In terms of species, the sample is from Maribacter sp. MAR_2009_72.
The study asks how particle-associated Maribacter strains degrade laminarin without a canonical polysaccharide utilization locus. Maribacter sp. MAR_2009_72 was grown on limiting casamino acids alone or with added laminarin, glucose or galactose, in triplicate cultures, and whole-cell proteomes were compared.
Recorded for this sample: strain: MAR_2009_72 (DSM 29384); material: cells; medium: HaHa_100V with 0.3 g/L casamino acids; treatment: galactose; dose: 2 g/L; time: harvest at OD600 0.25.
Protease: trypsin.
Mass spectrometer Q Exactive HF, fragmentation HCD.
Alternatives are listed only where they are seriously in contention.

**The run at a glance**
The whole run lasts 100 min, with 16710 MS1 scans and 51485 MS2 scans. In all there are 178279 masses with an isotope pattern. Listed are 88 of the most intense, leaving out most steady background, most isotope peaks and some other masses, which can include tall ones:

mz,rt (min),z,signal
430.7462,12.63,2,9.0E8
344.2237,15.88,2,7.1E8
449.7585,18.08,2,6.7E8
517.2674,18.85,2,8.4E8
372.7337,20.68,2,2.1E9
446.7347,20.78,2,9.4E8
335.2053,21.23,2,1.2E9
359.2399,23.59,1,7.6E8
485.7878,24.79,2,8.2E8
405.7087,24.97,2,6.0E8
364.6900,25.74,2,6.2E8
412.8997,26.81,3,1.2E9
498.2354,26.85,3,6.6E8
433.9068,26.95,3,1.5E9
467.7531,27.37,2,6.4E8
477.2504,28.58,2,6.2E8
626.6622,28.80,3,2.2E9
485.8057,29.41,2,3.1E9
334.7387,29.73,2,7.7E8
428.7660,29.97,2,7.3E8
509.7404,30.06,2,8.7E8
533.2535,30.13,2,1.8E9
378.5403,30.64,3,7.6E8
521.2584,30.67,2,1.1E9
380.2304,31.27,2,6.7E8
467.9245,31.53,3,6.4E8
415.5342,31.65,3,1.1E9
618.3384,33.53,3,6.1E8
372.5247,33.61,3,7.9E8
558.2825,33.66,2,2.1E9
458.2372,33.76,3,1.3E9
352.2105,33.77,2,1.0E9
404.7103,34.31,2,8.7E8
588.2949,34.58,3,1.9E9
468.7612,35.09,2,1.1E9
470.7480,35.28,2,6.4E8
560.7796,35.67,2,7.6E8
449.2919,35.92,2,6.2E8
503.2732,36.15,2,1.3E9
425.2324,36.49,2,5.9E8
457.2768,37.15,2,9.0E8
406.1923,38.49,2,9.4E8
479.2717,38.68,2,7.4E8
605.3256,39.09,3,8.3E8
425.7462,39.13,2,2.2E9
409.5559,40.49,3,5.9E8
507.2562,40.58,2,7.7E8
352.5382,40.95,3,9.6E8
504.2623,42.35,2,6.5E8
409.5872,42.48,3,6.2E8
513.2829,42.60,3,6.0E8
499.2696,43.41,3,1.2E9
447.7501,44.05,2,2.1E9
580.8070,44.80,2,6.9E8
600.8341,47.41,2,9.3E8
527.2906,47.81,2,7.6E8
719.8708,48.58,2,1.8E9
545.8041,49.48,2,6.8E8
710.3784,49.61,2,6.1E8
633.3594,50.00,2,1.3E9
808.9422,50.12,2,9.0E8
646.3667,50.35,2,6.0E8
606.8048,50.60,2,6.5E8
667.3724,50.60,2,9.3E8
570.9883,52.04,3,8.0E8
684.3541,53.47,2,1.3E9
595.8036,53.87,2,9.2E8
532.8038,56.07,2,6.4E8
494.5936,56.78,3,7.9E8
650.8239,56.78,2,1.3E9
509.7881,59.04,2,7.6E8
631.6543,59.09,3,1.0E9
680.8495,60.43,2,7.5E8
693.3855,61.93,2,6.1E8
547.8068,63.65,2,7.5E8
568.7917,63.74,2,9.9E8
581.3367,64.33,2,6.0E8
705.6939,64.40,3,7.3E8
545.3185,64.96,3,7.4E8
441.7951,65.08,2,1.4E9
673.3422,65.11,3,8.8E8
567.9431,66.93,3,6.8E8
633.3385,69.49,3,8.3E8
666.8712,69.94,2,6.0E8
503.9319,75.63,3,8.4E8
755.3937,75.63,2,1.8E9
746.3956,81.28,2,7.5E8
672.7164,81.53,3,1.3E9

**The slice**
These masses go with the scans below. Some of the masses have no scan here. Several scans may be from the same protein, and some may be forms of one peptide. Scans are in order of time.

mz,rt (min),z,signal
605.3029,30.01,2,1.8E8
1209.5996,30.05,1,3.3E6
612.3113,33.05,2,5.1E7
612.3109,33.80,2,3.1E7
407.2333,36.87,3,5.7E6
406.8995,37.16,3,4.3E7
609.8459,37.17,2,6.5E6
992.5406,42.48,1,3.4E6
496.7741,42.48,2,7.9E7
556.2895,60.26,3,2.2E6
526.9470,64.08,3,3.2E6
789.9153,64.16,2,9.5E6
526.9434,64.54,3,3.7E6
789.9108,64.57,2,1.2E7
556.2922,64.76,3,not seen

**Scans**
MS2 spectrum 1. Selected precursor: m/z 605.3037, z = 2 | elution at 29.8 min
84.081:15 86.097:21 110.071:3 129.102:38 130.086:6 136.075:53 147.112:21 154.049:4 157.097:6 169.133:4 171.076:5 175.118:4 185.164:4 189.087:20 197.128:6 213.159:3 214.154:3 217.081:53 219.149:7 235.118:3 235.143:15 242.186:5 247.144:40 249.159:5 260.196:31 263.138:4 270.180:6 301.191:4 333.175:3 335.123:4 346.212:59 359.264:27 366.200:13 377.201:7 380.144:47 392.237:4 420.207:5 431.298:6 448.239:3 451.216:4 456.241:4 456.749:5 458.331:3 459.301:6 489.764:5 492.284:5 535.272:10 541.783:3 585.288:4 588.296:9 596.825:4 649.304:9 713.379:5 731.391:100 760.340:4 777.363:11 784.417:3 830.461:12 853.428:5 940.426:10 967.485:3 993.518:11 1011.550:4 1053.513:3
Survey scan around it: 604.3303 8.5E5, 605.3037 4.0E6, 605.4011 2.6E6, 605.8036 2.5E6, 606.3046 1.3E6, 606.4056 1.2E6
Possible sequences:
- SEYVPVSATEK 99%
Identified fragments:
84.081 15 K-17 immonium
86.097 21 ?
110.071 3 ?
129.102 38 y1-18
130.086 6 y1-17
136.075 53 Y immonium
147.112 21 y1
154.049 4 ?
157.097 6 ?
169.133 4 int VP-28
171.076 5 ?
175.118 4 ?
185.164 4 ?
189.087 20 a2
197.128 6 int VP
213.159 3 ?
214.154 3 ?
217.081 53 b2
219.149 7 ?
235.118 3 ?
235.143 15 int YV-28
242.186 5 ?
247.144 40 ?
249.159 5 ?
260.196 31 ?
263.138 4 int YV
270.180 6 ?
301.191 4 ?
333.175 3 ?
335.123 4 ?
346.212 59 ?
359.264 27 ?
366.200 13 y7^2
377.201 7 y3
380.144 47 b3
392.237 4 ?
420.207 5 ?
431.298 6 ?
448.239 3 y4
451.216 4 ?
456.241 4 int PVSAT
456.749 5 ?
458.331 3 ?
459.301 6 ?
489.764 5 ?
492.284 5 ?
535.272 10 y5
541.783 3 ?
585.288 4 int PVSATE
588.296 9 ?
596.825 4 ?
649.304 9 ?
713.379 5 y7-18
731.391 100 y7
760.340 4 ?
777.363 11 ?
784.417 3 ?
830.461 12 y8
853.428 5 ?
940.426 10 ?
967.485 3 ?
993.518 11 y9
1011.550 4 ?
1053.513 3 ?

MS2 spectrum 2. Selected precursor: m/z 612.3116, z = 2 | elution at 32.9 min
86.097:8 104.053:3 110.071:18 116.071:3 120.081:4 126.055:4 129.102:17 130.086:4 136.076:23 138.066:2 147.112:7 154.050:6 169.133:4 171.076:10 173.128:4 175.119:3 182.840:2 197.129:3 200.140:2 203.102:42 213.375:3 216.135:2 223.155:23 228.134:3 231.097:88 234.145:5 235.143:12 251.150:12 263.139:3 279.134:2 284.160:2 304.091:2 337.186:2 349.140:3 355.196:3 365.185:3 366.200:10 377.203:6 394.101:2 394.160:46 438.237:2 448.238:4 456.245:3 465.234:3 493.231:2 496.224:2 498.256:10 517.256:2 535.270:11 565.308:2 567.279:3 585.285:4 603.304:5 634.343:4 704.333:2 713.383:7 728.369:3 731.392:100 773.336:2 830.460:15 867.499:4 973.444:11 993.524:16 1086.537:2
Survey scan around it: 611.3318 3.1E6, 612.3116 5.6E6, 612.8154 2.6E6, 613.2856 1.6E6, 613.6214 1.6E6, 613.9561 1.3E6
Relative to scan 1, this peptide measures about 14.02 Da heavier. The peaks in common include that scan's y1, y3, y4, y5, y7, y7^2, y8 and y9. Moved by the same mass: scan 1's b2 to 231.097, b3 to 394.160.
Possible sequences:
- SE(me)YVPVSATEK 90%
Identified fragments:
86.097 8 ?
104.053 3 ?
110.071 18 ?
116.071 3 ?
120.081 4 ?
126.055 4 ?
129.102 17 y1-18
130.086 4 y1-17
136.076 23 Y immonium
138.066 2 ?
147.112 7 y1
154.050 6 ?
169.133 4 int VP-28
171.076 10 ?
173.128 4 ?
175.119 3 ?
182.840 2 ?
197.129 3 int VP
200.140 2 ?
203.102 42 a2
213.375 3 ?
216.135 2 ?
223.155 23 ?
228.134 3 ?
231.097 88 b2
234.145 5 ?
235.143 12 int YV-28
251.150 12 ?
263.139 3 int YV
279.134 2 ?
284.160 2 int PVS
304.091 2 ?
337.186 2 ?
349.140 3 ?
355.196 3 int PVSA
365.185 3 ?
366.200 10 y7^2
377.203 6 y3
394.101 2 ?
394.160 46 b3
438.237 2 ?
448.238 4 y4
456.245 3 int PVSAT
465.234 3 a4
493.231 2 b4
496.224 2 ?
498.256 10 ?
517.256 2 y5-18
535.270 11 y5
565.308 2 ?
567.279 3 ?
585.285 4 int PVSATE
603.304 5 p-18^2
634.343 4 y6
704.333 2 ?
713.383 7 y7-18
728.369 3 ?
731.392 100 y7
773.336 2 ?
830.460 15 y8
867.499 4 ?
973.444 11 ?
993.524 16 y9
1086.537 2 ?

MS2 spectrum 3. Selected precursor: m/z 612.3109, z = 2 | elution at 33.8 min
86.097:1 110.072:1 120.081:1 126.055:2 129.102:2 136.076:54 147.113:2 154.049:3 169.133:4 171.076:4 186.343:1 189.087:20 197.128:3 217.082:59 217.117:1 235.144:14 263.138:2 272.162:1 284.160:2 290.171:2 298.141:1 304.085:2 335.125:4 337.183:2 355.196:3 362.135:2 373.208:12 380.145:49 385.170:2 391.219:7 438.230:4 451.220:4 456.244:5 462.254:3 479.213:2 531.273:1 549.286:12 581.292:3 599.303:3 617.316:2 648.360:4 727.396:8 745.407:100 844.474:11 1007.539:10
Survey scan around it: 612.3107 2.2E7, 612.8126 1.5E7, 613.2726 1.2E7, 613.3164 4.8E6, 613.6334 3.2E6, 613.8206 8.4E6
Against scan 1, the neutral mass is about 14.01 Da heavier. Shared peaks include that scan's b2, b3 and y1. Shifted by that mass, divided by the ion's charge: that scan's y3 to 391.219, y4 to 462.254, y5 to 549.286, y7 to 745.407, y7^2 to 373.208.
Possible sequences:
- SEYVPVSATE(me)K 90%
Identified fragments:
86.097 1 ?
110.072 1 ?
120.081 1 ?
126.055 2 ?
129.102 2 y1-18
136.076 54 Y immonium
147.113 2 y1
154.049 3 ?
169.133 4 int VP-28
171.076 4 ?
186.343 1 ?
189.087 20 a2
197.128 3 int VP
217.082 59 b2
217.117 1 ?
235.144 14 int YV-28
263.138 2 int YV
272.162 1 y2-18
284.160 2 int PVS
290.171 2 y2
298.141 1 ?
304.085 2 ?
335.125 4 ?
337.183 2 ?
355.196 3 int PVSA
362.135 2 b3-18
373.208 12 y7^2
380.145 49 b3
385.170 2 ?
391.219 7 y3
438.230 4 ?
451.220 4 a4
456.244 5 int PVSAT
462.254 3 y4
479.213 2 b4
531.273 1 y5-18
549.286 12 y5
581.292 3 ?
599.303 3 int PVSATE(me)
617.316 2 ?
648.360 4 y6
727.396 8 y7-18
745.407 100 y7
844.474 11 y8
1007.539 10 y9

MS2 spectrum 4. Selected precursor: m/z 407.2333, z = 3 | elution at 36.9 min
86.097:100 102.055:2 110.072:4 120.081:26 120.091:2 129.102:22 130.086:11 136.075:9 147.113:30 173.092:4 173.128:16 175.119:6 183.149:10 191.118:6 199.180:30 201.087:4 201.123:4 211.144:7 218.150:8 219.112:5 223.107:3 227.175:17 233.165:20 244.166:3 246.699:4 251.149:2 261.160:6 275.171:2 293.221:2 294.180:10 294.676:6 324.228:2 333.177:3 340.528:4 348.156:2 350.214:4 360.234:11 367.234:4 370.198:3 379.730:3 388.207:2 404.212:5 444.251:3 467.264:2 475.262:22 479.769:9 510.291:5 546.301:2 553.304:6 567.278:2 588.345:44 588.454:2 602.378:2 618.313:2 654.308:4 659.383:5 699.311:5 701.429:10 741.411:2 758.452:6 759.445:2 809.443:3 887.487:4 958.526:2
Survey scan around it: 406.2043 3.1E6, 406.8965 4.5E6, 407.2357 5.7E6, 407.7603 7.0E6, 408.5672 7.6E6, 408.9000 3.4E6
Possible sequences:
- IFAEVIRQDK selected as M+1 99%
Protein: Homospermidine synthase (Spermidine-specific) (SAMN05192545_3116, A0ABY0UVL1, Maribacter dokdonensis)
Identified fragments:
86.097 100 L/I immonium
102.055 2 E immonium
110.072 4 ?
120.081 26 F immonium
120.091 2 ?
129.102 22 y1-18
130.086 11 y1-17
136.075 9 ?
147.113 30 y1
173.092 4 int AE-28
173.128 16 ?
175.119 6 ?
183.149 10 ?
191.118 6 int FA-28
199.180 30 ?
201.087 4 int AE
201.123 4 ?
211.144 7 ?
218.150 8 ?
219.112 5 int FA
223.107 3 ?
227.175 17 ?
233.165 20 a2
244.166 3 ?
246.699 4 ?
251.149 2 ?
261.160 6 b2
275.171 2 ?
293.221 2 ?
294.180 10 ?
294.676 6 ?
324.228 2 ?
333.177 3 ?
340.528 4 ?
348.156 2 int FAE
350.214 4 ?
360.234 11 ?
367.234 4 ?
370.198 3 ?
379.730 3 y6^2
388.207 2 ?
404.212 5 ?
444.251 3 y7^2
467.264 2 ?
475.262 22 ?
479.769 9 y8^2
510.291 5 ?
546.301 2 y4
553.304 6 y9^2
567.278 2 ?
588.345 44 ?
588.454 2 ?
602.378 2 ?
618.313 2 ?
654.308 4 ?
659.383 5 y5
699.311 5 ?
701.429 10 ?
741.411 2 ?
758.452 6 y6
759.445 2 ?
809.443 3 ?
887.487 4 y7
958.526 2 y8

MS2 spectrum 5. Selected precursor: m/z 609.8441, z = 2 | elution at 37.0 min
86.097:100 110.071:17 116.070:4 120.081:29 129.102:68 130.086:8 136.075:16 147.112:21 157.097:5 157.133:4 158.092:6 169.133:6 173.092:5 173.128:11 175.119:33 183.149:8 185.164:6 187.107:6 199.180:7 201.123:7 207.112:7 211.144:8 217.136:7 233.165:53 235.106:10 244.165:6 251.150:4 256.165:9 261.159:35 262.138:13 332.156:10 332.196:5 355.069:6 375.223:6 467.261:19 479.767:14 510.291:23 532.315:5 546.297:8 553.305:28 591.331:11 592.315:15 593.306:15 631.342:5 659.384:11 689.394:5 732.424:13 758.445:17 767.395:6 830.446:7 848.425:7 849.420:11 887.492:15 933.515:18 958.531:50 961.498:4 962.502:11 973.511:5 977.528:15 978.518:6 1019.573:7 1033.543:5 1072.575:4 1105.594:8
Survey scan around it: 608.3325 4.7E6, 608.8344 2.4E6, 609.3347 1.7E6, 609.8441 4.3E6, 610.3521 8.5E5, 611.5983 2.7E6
Possible sequences:
- IFAEVIRQDK 99%
Protein: Homospermidine synthase (Spermidine-specific) (SAMN05192545_3116, A0ABY0UVL1, Maribacter dokdonensis)
Identified fragments:
86.097 100 L/I immonium
110.071 17 ?
116.070 4 ?
120.081 29 F immonium
129.102 68 y1-18
130.086 8 y1-17
136.075 16 ?
147.112 21 y1
157.097 5 ?
157.133 4 ?
158.092 6 ?
169.133 6 ?
173.092 5 ?
173.128 11 ?
175.119 33 ?
183.149 8 ?
185.164 6 ?
187.107 6 ?
199.180 7 ?
201.123 7 ?
207.112 7 ?
211.144 8 ?
217.136 7 ?
233.165 53 a2
235.106 10 ?
244.165 6 ?
251.150 4 ?
256.165 9 ?
261.159 35 b2
262.138 13 y2
332.156 10 ?
332.196 5 b3
355.069 6 ?
375.223 6 ?
467.261 19 ?
479.767 14 y8^2
510.291 23 ?
532.315 5 ?
546.297 8 y4
553.305 28 y9^2
591.331 11 ?
592.315 15 ?
593.306 15 ?
631.342 5 ?
659.384 11 y5
689.394 5 ?
732.424 13 ?
758.445 17 y6
767.395 6 ?
830.446 7 ?
848.425 7 ?
849.420 11 ?
887.492 15 y7
933.515 18 ?
958.531 50 y8
961.498 4 ?
962.502 11 ?
973.511 5 ?
977.528 15 ?
978.518 6 ?
1019.573 7 ?
1033.543 5 ?
1072.575 4 b9
1105.594 8 y9

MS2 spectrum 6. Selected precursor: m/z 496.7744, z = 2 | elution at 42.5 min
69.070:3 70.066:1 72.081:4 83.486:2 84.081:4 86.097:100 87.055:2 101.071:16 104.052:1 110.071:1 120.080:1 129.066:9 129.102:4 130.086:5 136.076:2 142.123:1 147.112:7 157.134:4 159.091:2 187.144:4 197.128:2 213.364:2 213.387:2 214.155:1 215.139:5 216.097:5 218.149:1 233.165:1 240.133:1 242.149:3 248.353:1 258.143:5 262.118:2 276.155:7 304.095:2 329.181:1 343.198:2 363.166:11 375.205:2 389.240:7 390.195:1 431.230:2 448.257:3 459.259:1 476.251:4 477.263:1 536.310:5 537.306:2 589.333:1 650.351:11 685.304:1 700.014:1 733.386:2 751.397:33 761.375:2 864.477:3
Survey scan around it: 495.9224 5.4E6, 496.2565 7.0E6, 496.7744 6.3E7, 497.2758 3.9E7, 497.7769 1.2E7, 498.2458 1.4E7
Possible sequences:
- GAITNFIEK 99%
Protein: Homospermidine synthase (Spermidine-specific) (SAMN05192545_3116, A0ABY0UVL1, Maribacter dokdonensis)
Identified fragments:
69.070 3 ?
70.066 1 ?
72.081 4 ?
83.486 2 ?
84.081 4 K-17 immonium
86.097 100 L/I immonium
87.055 2 N immonium
101.071 16 a2
104.052 1 ?
110.071 1 ?
120.080 1 F immonium
129.066 9 b2
129.102 4 y1-18
130.086 5 y1-17
136.076 2 ?
142.123 1 ?
147.112 7 y1
157.134 4 ?
159.091 2 ?
187.144 4 int IT-28
197.128 2 int IT-18
213.364 2 ?
213.387 2 ?
214.155 1 a3
215.139 5 int IT
216.097 5 int TN
218.149 1 ?
233.165 1 ?
240.133 1 ?
242.149 3 b3
248.353 1 ?
258.143 5 y2-18
262.118 2 int NF
276.155 7 y2
304.095 2 ?
329.181 1 int ITN
343.198 2 b4
363.166 11 int TNF
375.205 2 int NFI
389.240 7 y3
390.195 1 ?
431.230 2 ?
448.257 3 ?
459.259 1 y8-18^2
476.251 4 int ITNF
477.263 1 ?
536.310 5 y4
537.306 2 ?
589.333 1 ?
650.351 11 y5
685.304 1 ?
700.014 1 ?
733.386 2 y6-18
751.397 33 y6
761.375 2 ?
864.477 3 y7

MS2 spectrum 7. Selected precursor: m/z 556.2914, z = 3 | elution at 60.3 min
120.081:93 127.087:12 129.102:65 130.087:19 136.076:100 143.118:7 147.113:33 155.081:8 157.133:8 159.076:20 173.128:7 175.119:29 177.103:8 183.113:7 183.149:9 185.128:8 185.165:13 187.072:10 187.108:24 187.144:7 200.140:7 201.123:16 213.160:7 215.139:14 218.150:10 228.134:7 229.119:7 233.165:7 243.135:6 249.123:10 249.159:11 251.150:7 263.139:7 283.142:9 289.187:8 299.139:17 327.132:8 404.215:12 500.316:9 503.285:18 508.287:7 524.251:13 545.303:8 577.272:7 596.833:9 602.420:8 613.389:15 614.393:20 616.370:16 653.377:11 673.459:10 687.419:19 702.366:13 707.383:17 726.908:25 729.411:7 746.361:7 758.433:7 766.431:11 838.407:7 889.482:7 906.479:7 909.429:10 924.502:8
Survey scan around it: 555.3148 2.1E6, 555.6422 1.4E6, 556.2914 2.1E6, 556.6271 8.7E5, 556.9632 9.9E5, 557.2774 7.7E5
Possible sequences:
- YYLHFNAAALVDAAK 99%
Protein: Homospermidine synthase (Spermidine-specific) (SAMN05192545_3116, A0ABY0UVL1, Maribacter dokdonensis)
Identified fragments:
120.081 93 F immonium
127.087 12 ?
129.102 65 y1-18
130.087 19 y1-17
136.076 100 Y immonium
143.118 7 ?
147.113 33 y1
155.081 8 ?
157.133 8 ?
159.076 20 ?
173.128 7 ?
175.119 29 ?
177.103 8 ?
183.113 7 ?
183.149 9 ?
185.128 8 ?
185.165 13 ?
187.072 10 ?
187.108 24 ?
187.144 7 ?
200.140 7 y2-18
201.123 16 y2-17
213.160 7 ?
215.139 14 ?
218.150 10 y2
228.134 7 ?
229.119 7 ?
233.165 7 ?
243.135 6 ?
249.123 10 ?
249.159 11 ?
251.150 7 ?
263.139 7 ?
283.142 9 ?
289.187 8 y3
299.139 17 a2
327.132 8 b2
404.215 12 y4
500.316 9 ?
503.285 18 y5
508.287 7 ?
524.251 13 ?
545.303 8 ?
577.272 7 b4
596.833 9 ?
602.420 8 ?
613.389 15 ?
614.393 20 ?
616.370 16 y6
653.377 11 ?
673.459 10 ?
687.419 19 ?
702.366 13 ?
707.383 17 ?
726.908 25 ?
729.411 7 ?
746.361 7 ?
758.433 7 y8
766.431 11 ?
838.407 7 ?
889.482 7 ?
906.479 7 ?
909.429 10 b7
924.502 8 ?

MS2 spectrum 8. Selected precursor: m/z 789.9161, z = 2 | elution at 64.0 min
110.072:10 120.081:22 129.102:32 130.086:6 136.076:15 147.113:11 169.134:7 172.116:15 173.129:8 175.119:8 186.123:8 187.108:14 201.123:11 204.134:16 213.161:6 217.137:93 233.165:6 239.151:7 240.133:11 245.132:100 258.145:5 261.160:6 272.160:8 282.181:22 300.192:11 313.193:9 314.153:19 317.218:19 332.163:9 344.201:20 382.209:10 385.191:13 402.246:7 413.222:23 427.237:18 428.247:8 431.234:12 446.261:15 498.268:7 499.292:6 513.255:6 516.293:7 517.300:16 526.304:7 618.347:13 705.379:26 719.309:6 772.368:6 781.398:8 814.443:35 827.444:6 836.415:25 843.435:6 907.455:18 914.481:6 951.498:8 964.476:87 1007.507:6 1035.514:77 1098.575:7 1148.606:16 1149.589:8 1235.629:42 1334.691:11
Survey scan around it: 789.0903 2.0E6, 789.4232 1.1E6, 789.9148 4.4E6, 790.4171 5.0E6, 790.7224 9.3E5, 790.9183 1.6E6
Possible sequences:
- MLVSLAGAMSTAELGK 99%
Protein: Homospermidine synthase (Spermidine-specific) (SAMN05192545_3116, A0ABY0UVL1, Maribacter dokdonensis)
Identified fragments:
110.072 10 ?
120.081 22 ?
129.102 32 y1-18
130.086 6 y1-17
136.076 15 ?
147.113 11 y1
169.134 7 ?
172.116 15 ?
173.129 8 int SL-28
175.119 8 ?
186.123 8 y2-18
187.108 14 y2-17
201.123 11 int SL
204.134 16 y2
213.161 6 int LV
217.137 93 a2
233.165 6 ?
239.151 7 ?
240.133 11 ?
245.132 100 b2
258.145 5 ?
261.160 6 ?
272.160 8 int SLA
282.181 22 ?
300.192 11 y3-17
313.193 9 ?
314.153 19 ?
317.218 19 y3
332.163 9 ?
344.201 20 b3
382.209 10 ?
385.191 13 ?
402.246 7 ?
413.222 23 b4-18
427.237 18 ?
428.247 8 y4-18
431.234 12 b4
446.261 15 y4
498.268 7 ?
499.292 6 y5-18
513.255 6 ?
516.293 7 ?
517.300 16 y5
526.304 7 b5-18
618.347 13 y6
705.379 26 y7
719.309 6 ?
772.368 6 ?
781.398 8 p-17^2
814.443 35 ?
827.444 6 ?
836.415 25 y8
843.435 6 ?
907.455 18 y9
914.481 6 ?
951.498 8 ?
964.476 87 y10
1007.507 6 ?
1035.514 77 y11
1098.575 7 ?
1148.606 16 y12
1149.589 8 ?
1235.629 42 y13
1334.691 11 y14

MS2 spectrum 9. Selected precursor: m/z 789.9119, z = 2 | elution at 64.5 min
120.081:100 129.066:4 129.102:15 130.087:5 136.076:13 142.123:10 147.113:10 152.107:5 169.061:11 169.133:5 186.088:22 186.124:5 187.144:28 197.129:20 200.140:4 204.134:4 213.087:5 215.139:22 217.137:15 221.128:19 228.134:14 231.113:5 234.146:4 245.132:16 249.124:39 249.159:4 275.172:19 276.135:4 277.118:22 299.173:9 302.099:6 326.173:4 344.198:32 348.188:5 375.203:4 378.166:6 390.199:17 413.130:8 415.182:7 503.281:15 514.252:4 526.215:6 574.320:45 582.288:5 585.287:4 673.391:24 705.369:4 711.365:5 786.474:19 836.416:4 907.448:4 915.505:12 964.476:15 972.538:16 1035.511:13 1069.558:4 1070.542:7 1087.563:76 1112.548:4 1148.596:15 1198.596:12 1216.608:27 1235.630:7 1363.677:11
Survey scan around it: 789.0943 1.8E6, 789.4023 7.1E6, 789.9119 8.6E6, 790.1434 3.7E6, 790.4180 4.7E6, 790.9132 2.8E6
Same precursor as scan 8. The peaks in common include scan 8's y2, y7, y8, y9, y10, y11, y12 and y13.
Possible sequences:
- MLVSLAGAMSTAELGK 99%
Protein: Homospermidine synthase (Spermidine-specific) (SAMN05192545_3116, A0ABY0UVL1, Maribacter dokdonensis)
Identified fragments:
120.081 100 ?
129.066 4 ?
129.102 15 y1-18
130.087 5 y1-17
136.076 13 ?
142.123 10 ?
147.113 10 y1
152.107 5 ?
169.061 11 ?
169.133 5 ?
186.088 22 ?
186.124 5 y2-18
187.144 28 ?
197.129 20 ?
200.140 4 ?
204.134 4 y2
213.087 5 ?
215.139 22 ?
217.137 15 a2
221.128 19 ?
228.134 14 ?
231.113 5 ?
234.146 4 ?
245.132 16 b2
249.124 39 ?
249.159 4 ?
275.172 19 ?
276.135 4 ?
277.118 22 ?
299.173 9 ?
302.099 6 ?
326.173 4 ?
344.198 32 b3
348.188 5 ?
375.203 4 ?
378.166 6 ?
390.199 17 ?
413.130 8 ?
415.182 7 ?
503.281 15 ?
514.252 4 ?
526.215 6 ?
574.320 45 ?
582.288 5 ?
585.287 4 ?
673.391 24 ?
705.369 4 y7
711.365 5 ?
786.474 19 ?
836.416 4 y8
907.448 4 y9
915.505 12 ?
964.476 15 y10
972.538 16 ?
1035.511 13 y11
1069.558 4 ?
1070.542 7 ?
1087.563 76 ?
1112.548 4 ?
1148.596 15 y12
1198.596 12 ?
1216.608 27 ?
1235.630 7 y13
1363.677 11 ?

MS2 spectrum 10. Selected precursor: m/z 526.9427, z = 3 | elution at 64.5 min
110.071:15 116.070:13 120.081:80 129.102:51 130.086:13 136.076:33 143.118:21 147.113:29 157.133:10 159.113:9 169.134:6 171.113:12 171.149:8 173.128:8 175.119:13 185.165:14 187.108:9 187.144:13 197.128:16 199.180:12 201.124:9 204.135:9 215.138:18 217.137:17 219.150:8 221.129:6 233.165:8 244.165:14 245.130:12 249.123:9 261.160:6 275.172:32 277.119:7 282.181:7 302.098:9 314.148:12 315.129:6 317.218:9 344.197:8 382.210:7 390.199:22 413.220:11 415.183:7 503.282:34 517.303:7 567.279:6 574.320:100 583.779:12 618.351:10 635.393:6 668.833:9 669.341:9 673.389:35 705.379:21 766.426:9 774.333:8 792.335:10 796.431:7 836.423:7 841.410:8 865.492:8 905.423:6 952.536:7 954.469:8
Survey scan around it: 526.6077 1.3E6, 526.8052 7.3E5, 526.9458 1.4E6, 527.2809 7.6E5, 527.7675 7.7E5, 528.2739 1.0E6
Same neutral mass as scan 9, in a different charge state and at about the same time. The peaks in common include scan 9's b2, b3, y1, y2, y7 and y8.
Possible sequences:
- MLVSLAGAMSTAELGK 90%
Protein: Homospermidine synthase (Spermidine-specific) (SAMN05192545_3116, A0ABY0UVL1, Maribacter dokdonensis)
Identified fragments:
110.071 15 ?
116.070 13 ?
120.081 80 ?
129.102 51 y1-18
130.086 13 y1-17
136.076 33 ?
143.118 21 ?
147.113 29 y1
157.133 10 ?
159.113 9 y3^2
169.134 6 ?
171.113 12 ?
171.149 8 ?
173.128 8 ?
175.119 13 ?
185.165 14 ?
187.108 9 y2-17
187.144 13 ?
197.128 16 ?
199.180 12 ?
201.124 9 ?
204.135 9 y2
215.138 18 ?
217.137 17 a2
219.150 8 ?
221.129 6 ?
233.165 8 ?
244.165 14 ?
245.130 12 b2
249.123 9 ?
261.160 6 ?
275.172 32 ?
277.119 7 ?
282.181 7 ?
302.098 9 ?
314.148 12 ?
315.129 6 ?
317.218 9 y3
344.197 8 b3
382.210 7 ?
390.199 22 ?
413.220 11 b4-18
415.183 7 ?
503.282 34 ?
517.303 7 y5
567.279 6 ?
574.320 100 ?
583.779 12 ?
618.351 10 y6
635.393 6 ?
668.833 9 ?
669.341 9 ?
673.389 35 ?
705.379 21 y7
766.426 9 ?
774.333 8 ?
792.335 10 ?
796.431 7 ?
836.423 7 y8
841.410 8 ?
865.492 8 ?
905.423 6 ?
952.536 7 ?
954.469 8 ?

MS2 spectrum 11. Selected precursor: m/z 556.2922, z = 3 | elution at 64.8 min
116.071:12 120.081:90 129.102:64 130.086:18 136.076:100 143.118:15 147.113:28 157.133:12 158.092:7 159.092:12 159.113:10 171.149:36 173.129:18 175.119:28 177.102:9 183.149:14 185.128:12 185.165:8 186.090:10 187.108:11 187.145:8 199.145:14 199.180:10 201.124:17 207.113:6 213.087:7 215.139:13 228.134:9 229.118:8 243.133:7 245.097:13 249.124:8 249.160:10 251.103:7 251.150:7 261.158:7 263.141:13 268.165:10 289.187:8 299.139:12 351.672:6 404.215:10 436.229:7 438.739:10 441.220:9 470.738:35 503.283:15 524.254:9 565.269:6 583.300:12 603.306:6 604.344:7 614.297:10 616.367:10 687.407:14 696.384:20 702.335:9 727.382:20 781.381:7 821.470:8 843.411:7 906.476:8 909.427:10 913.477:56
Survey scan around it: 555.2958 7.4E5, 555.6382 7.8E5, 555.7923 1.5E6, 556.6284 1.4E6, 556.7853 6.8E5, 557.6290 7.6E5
The same precursor as scan 7, but 4 min later. The peaks in common include that scan's b7, y1, y3, y4, y5 and y6.
Possible sequences:
- YYLHFNAAALVDAAK 99%
Protein: Homospermidine synthase (Spermidine-specific) (SAMN05192545_3116, A0ABY0UVL1, Maribacter dokdonensis)
Identified fragments:
116.071 12 ?
120.081 90 F immonium
129.102 64 y1-18
130.086 18 y1-17
136.076 100 Y immonium
143.118 15 ?
147.113 28 y1
157.133 12 ?
158.092 7 ?
159.092 12 ?
159.113 10 ?
171.149 36 ?
173.129 18 ?
175.119 28 ?
177.102 9 ?
183.149 14 ?
185.128 12 ?
185.165 8 ?
186.090 10 ?
187.108 11 ?
187.145 8 ?
199.145 14 ?
199.180 10 ?
201.124 17 y2-17
207.113 6 ?
213.087 7 ?
215.139 13 ?
228.134 9 ?
229.118 8 ?
243.133 7 ?
245.097 13 ?
249.124 8 ?
249.160 10 ?
251.103 7 ?
251.150 7 ?
261.158 7 ?
263.141 13 ?
268.165 10 ?
289.187 8 y3
299.139 12 a2
351.672 6 ?
404.215 10 y4
436.229 7 ?
438.739 10 ?
441.220 9 ?
470.738 35 ?
503.283 15 y5
524.254 9 ?
565.269 6 ?
583.300 12 ?
603.306 6 ?
604.344 7 ?
614.297 10 ?
616.367 10 y6
687.407 14 y7
696.384 20 ?
702.335 9 ?
727.382 20 ?
781.381 7 ?
821.470 8 ?
843.411 7 ?
906.476 8 ?
909.427 10 b7
913.477 56 ?

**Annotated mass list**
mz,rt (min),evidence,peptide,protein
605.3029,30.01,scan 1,SEYVPVSATEK,-
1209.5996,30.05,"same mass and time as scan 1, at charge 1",SEYVPVSATEK,-
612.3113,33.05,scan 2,SE(me)YVPVSATEK,-
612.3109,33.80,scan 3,SEYVPVSATE(me)K,-
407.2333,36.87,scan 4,IFAEVIRQDK selected as M+1,Homospermidine synthase (Spermidine-specific) (A0ABY0UVL1)
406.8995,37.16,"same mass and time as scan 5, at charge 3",IFAEVIRQDK,Homospermidine synthase (Spermidine-specific) (A0ABY0UVL1)
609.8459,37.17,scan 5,IFAEVIRQDK,Homospermidine synthase (Spermidine-specific) (A0ABY0UVL1)
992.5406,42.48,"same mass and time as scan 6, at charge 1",GAITNFIEK,Homospermidine synthase (Spermidine-specific) (A0ABY0UVL1)
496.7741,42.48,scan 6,GAITNFIEK,Homospermidine synthase (Spermidine-specific) (A0ABY0UVL1)
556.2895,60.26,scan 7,YYLHFNAAALVDAAK,Homospermidine synthase (Spermidine-specific) (A0ABY0UVL1)
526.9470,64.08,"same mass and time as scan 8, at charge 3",MLVSLAGAMSTAELGK,Homospermidine synthase (Spermidine-specific) (A0ABY0UVL1)
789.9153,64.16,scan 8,MLVSLAGAMSTAELGK,Homospermidine synthase (Spermidine-specific) (A0ABY0UVL1)
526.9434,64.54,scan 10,MLVSLAGAMSTAELGK,Homospermidine synthase (Spermidine-specific) (A0ABY0UVL1)
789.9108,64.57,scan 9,MLVSLAGAMSTAELGK,Homospermidine synthase (Spermidine-specific) (A0ABY0UVL1)
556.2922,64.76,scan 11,YYLHFNAAALVDAAK,Homospermidine synthase (Spermidine-specific) (A0ABY0UVL1)

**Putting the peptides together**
- Scans 4, 5, 6, 7, 8, 9, 10 and 11: 4 peptides of Homospermidine synthase (Spermidine-specific) (SAMN05192545_3116, A0ABY0UVL1, Maribacter dokdonensis). These scans cover residues 6-29 and 41-66 of its 325 residues.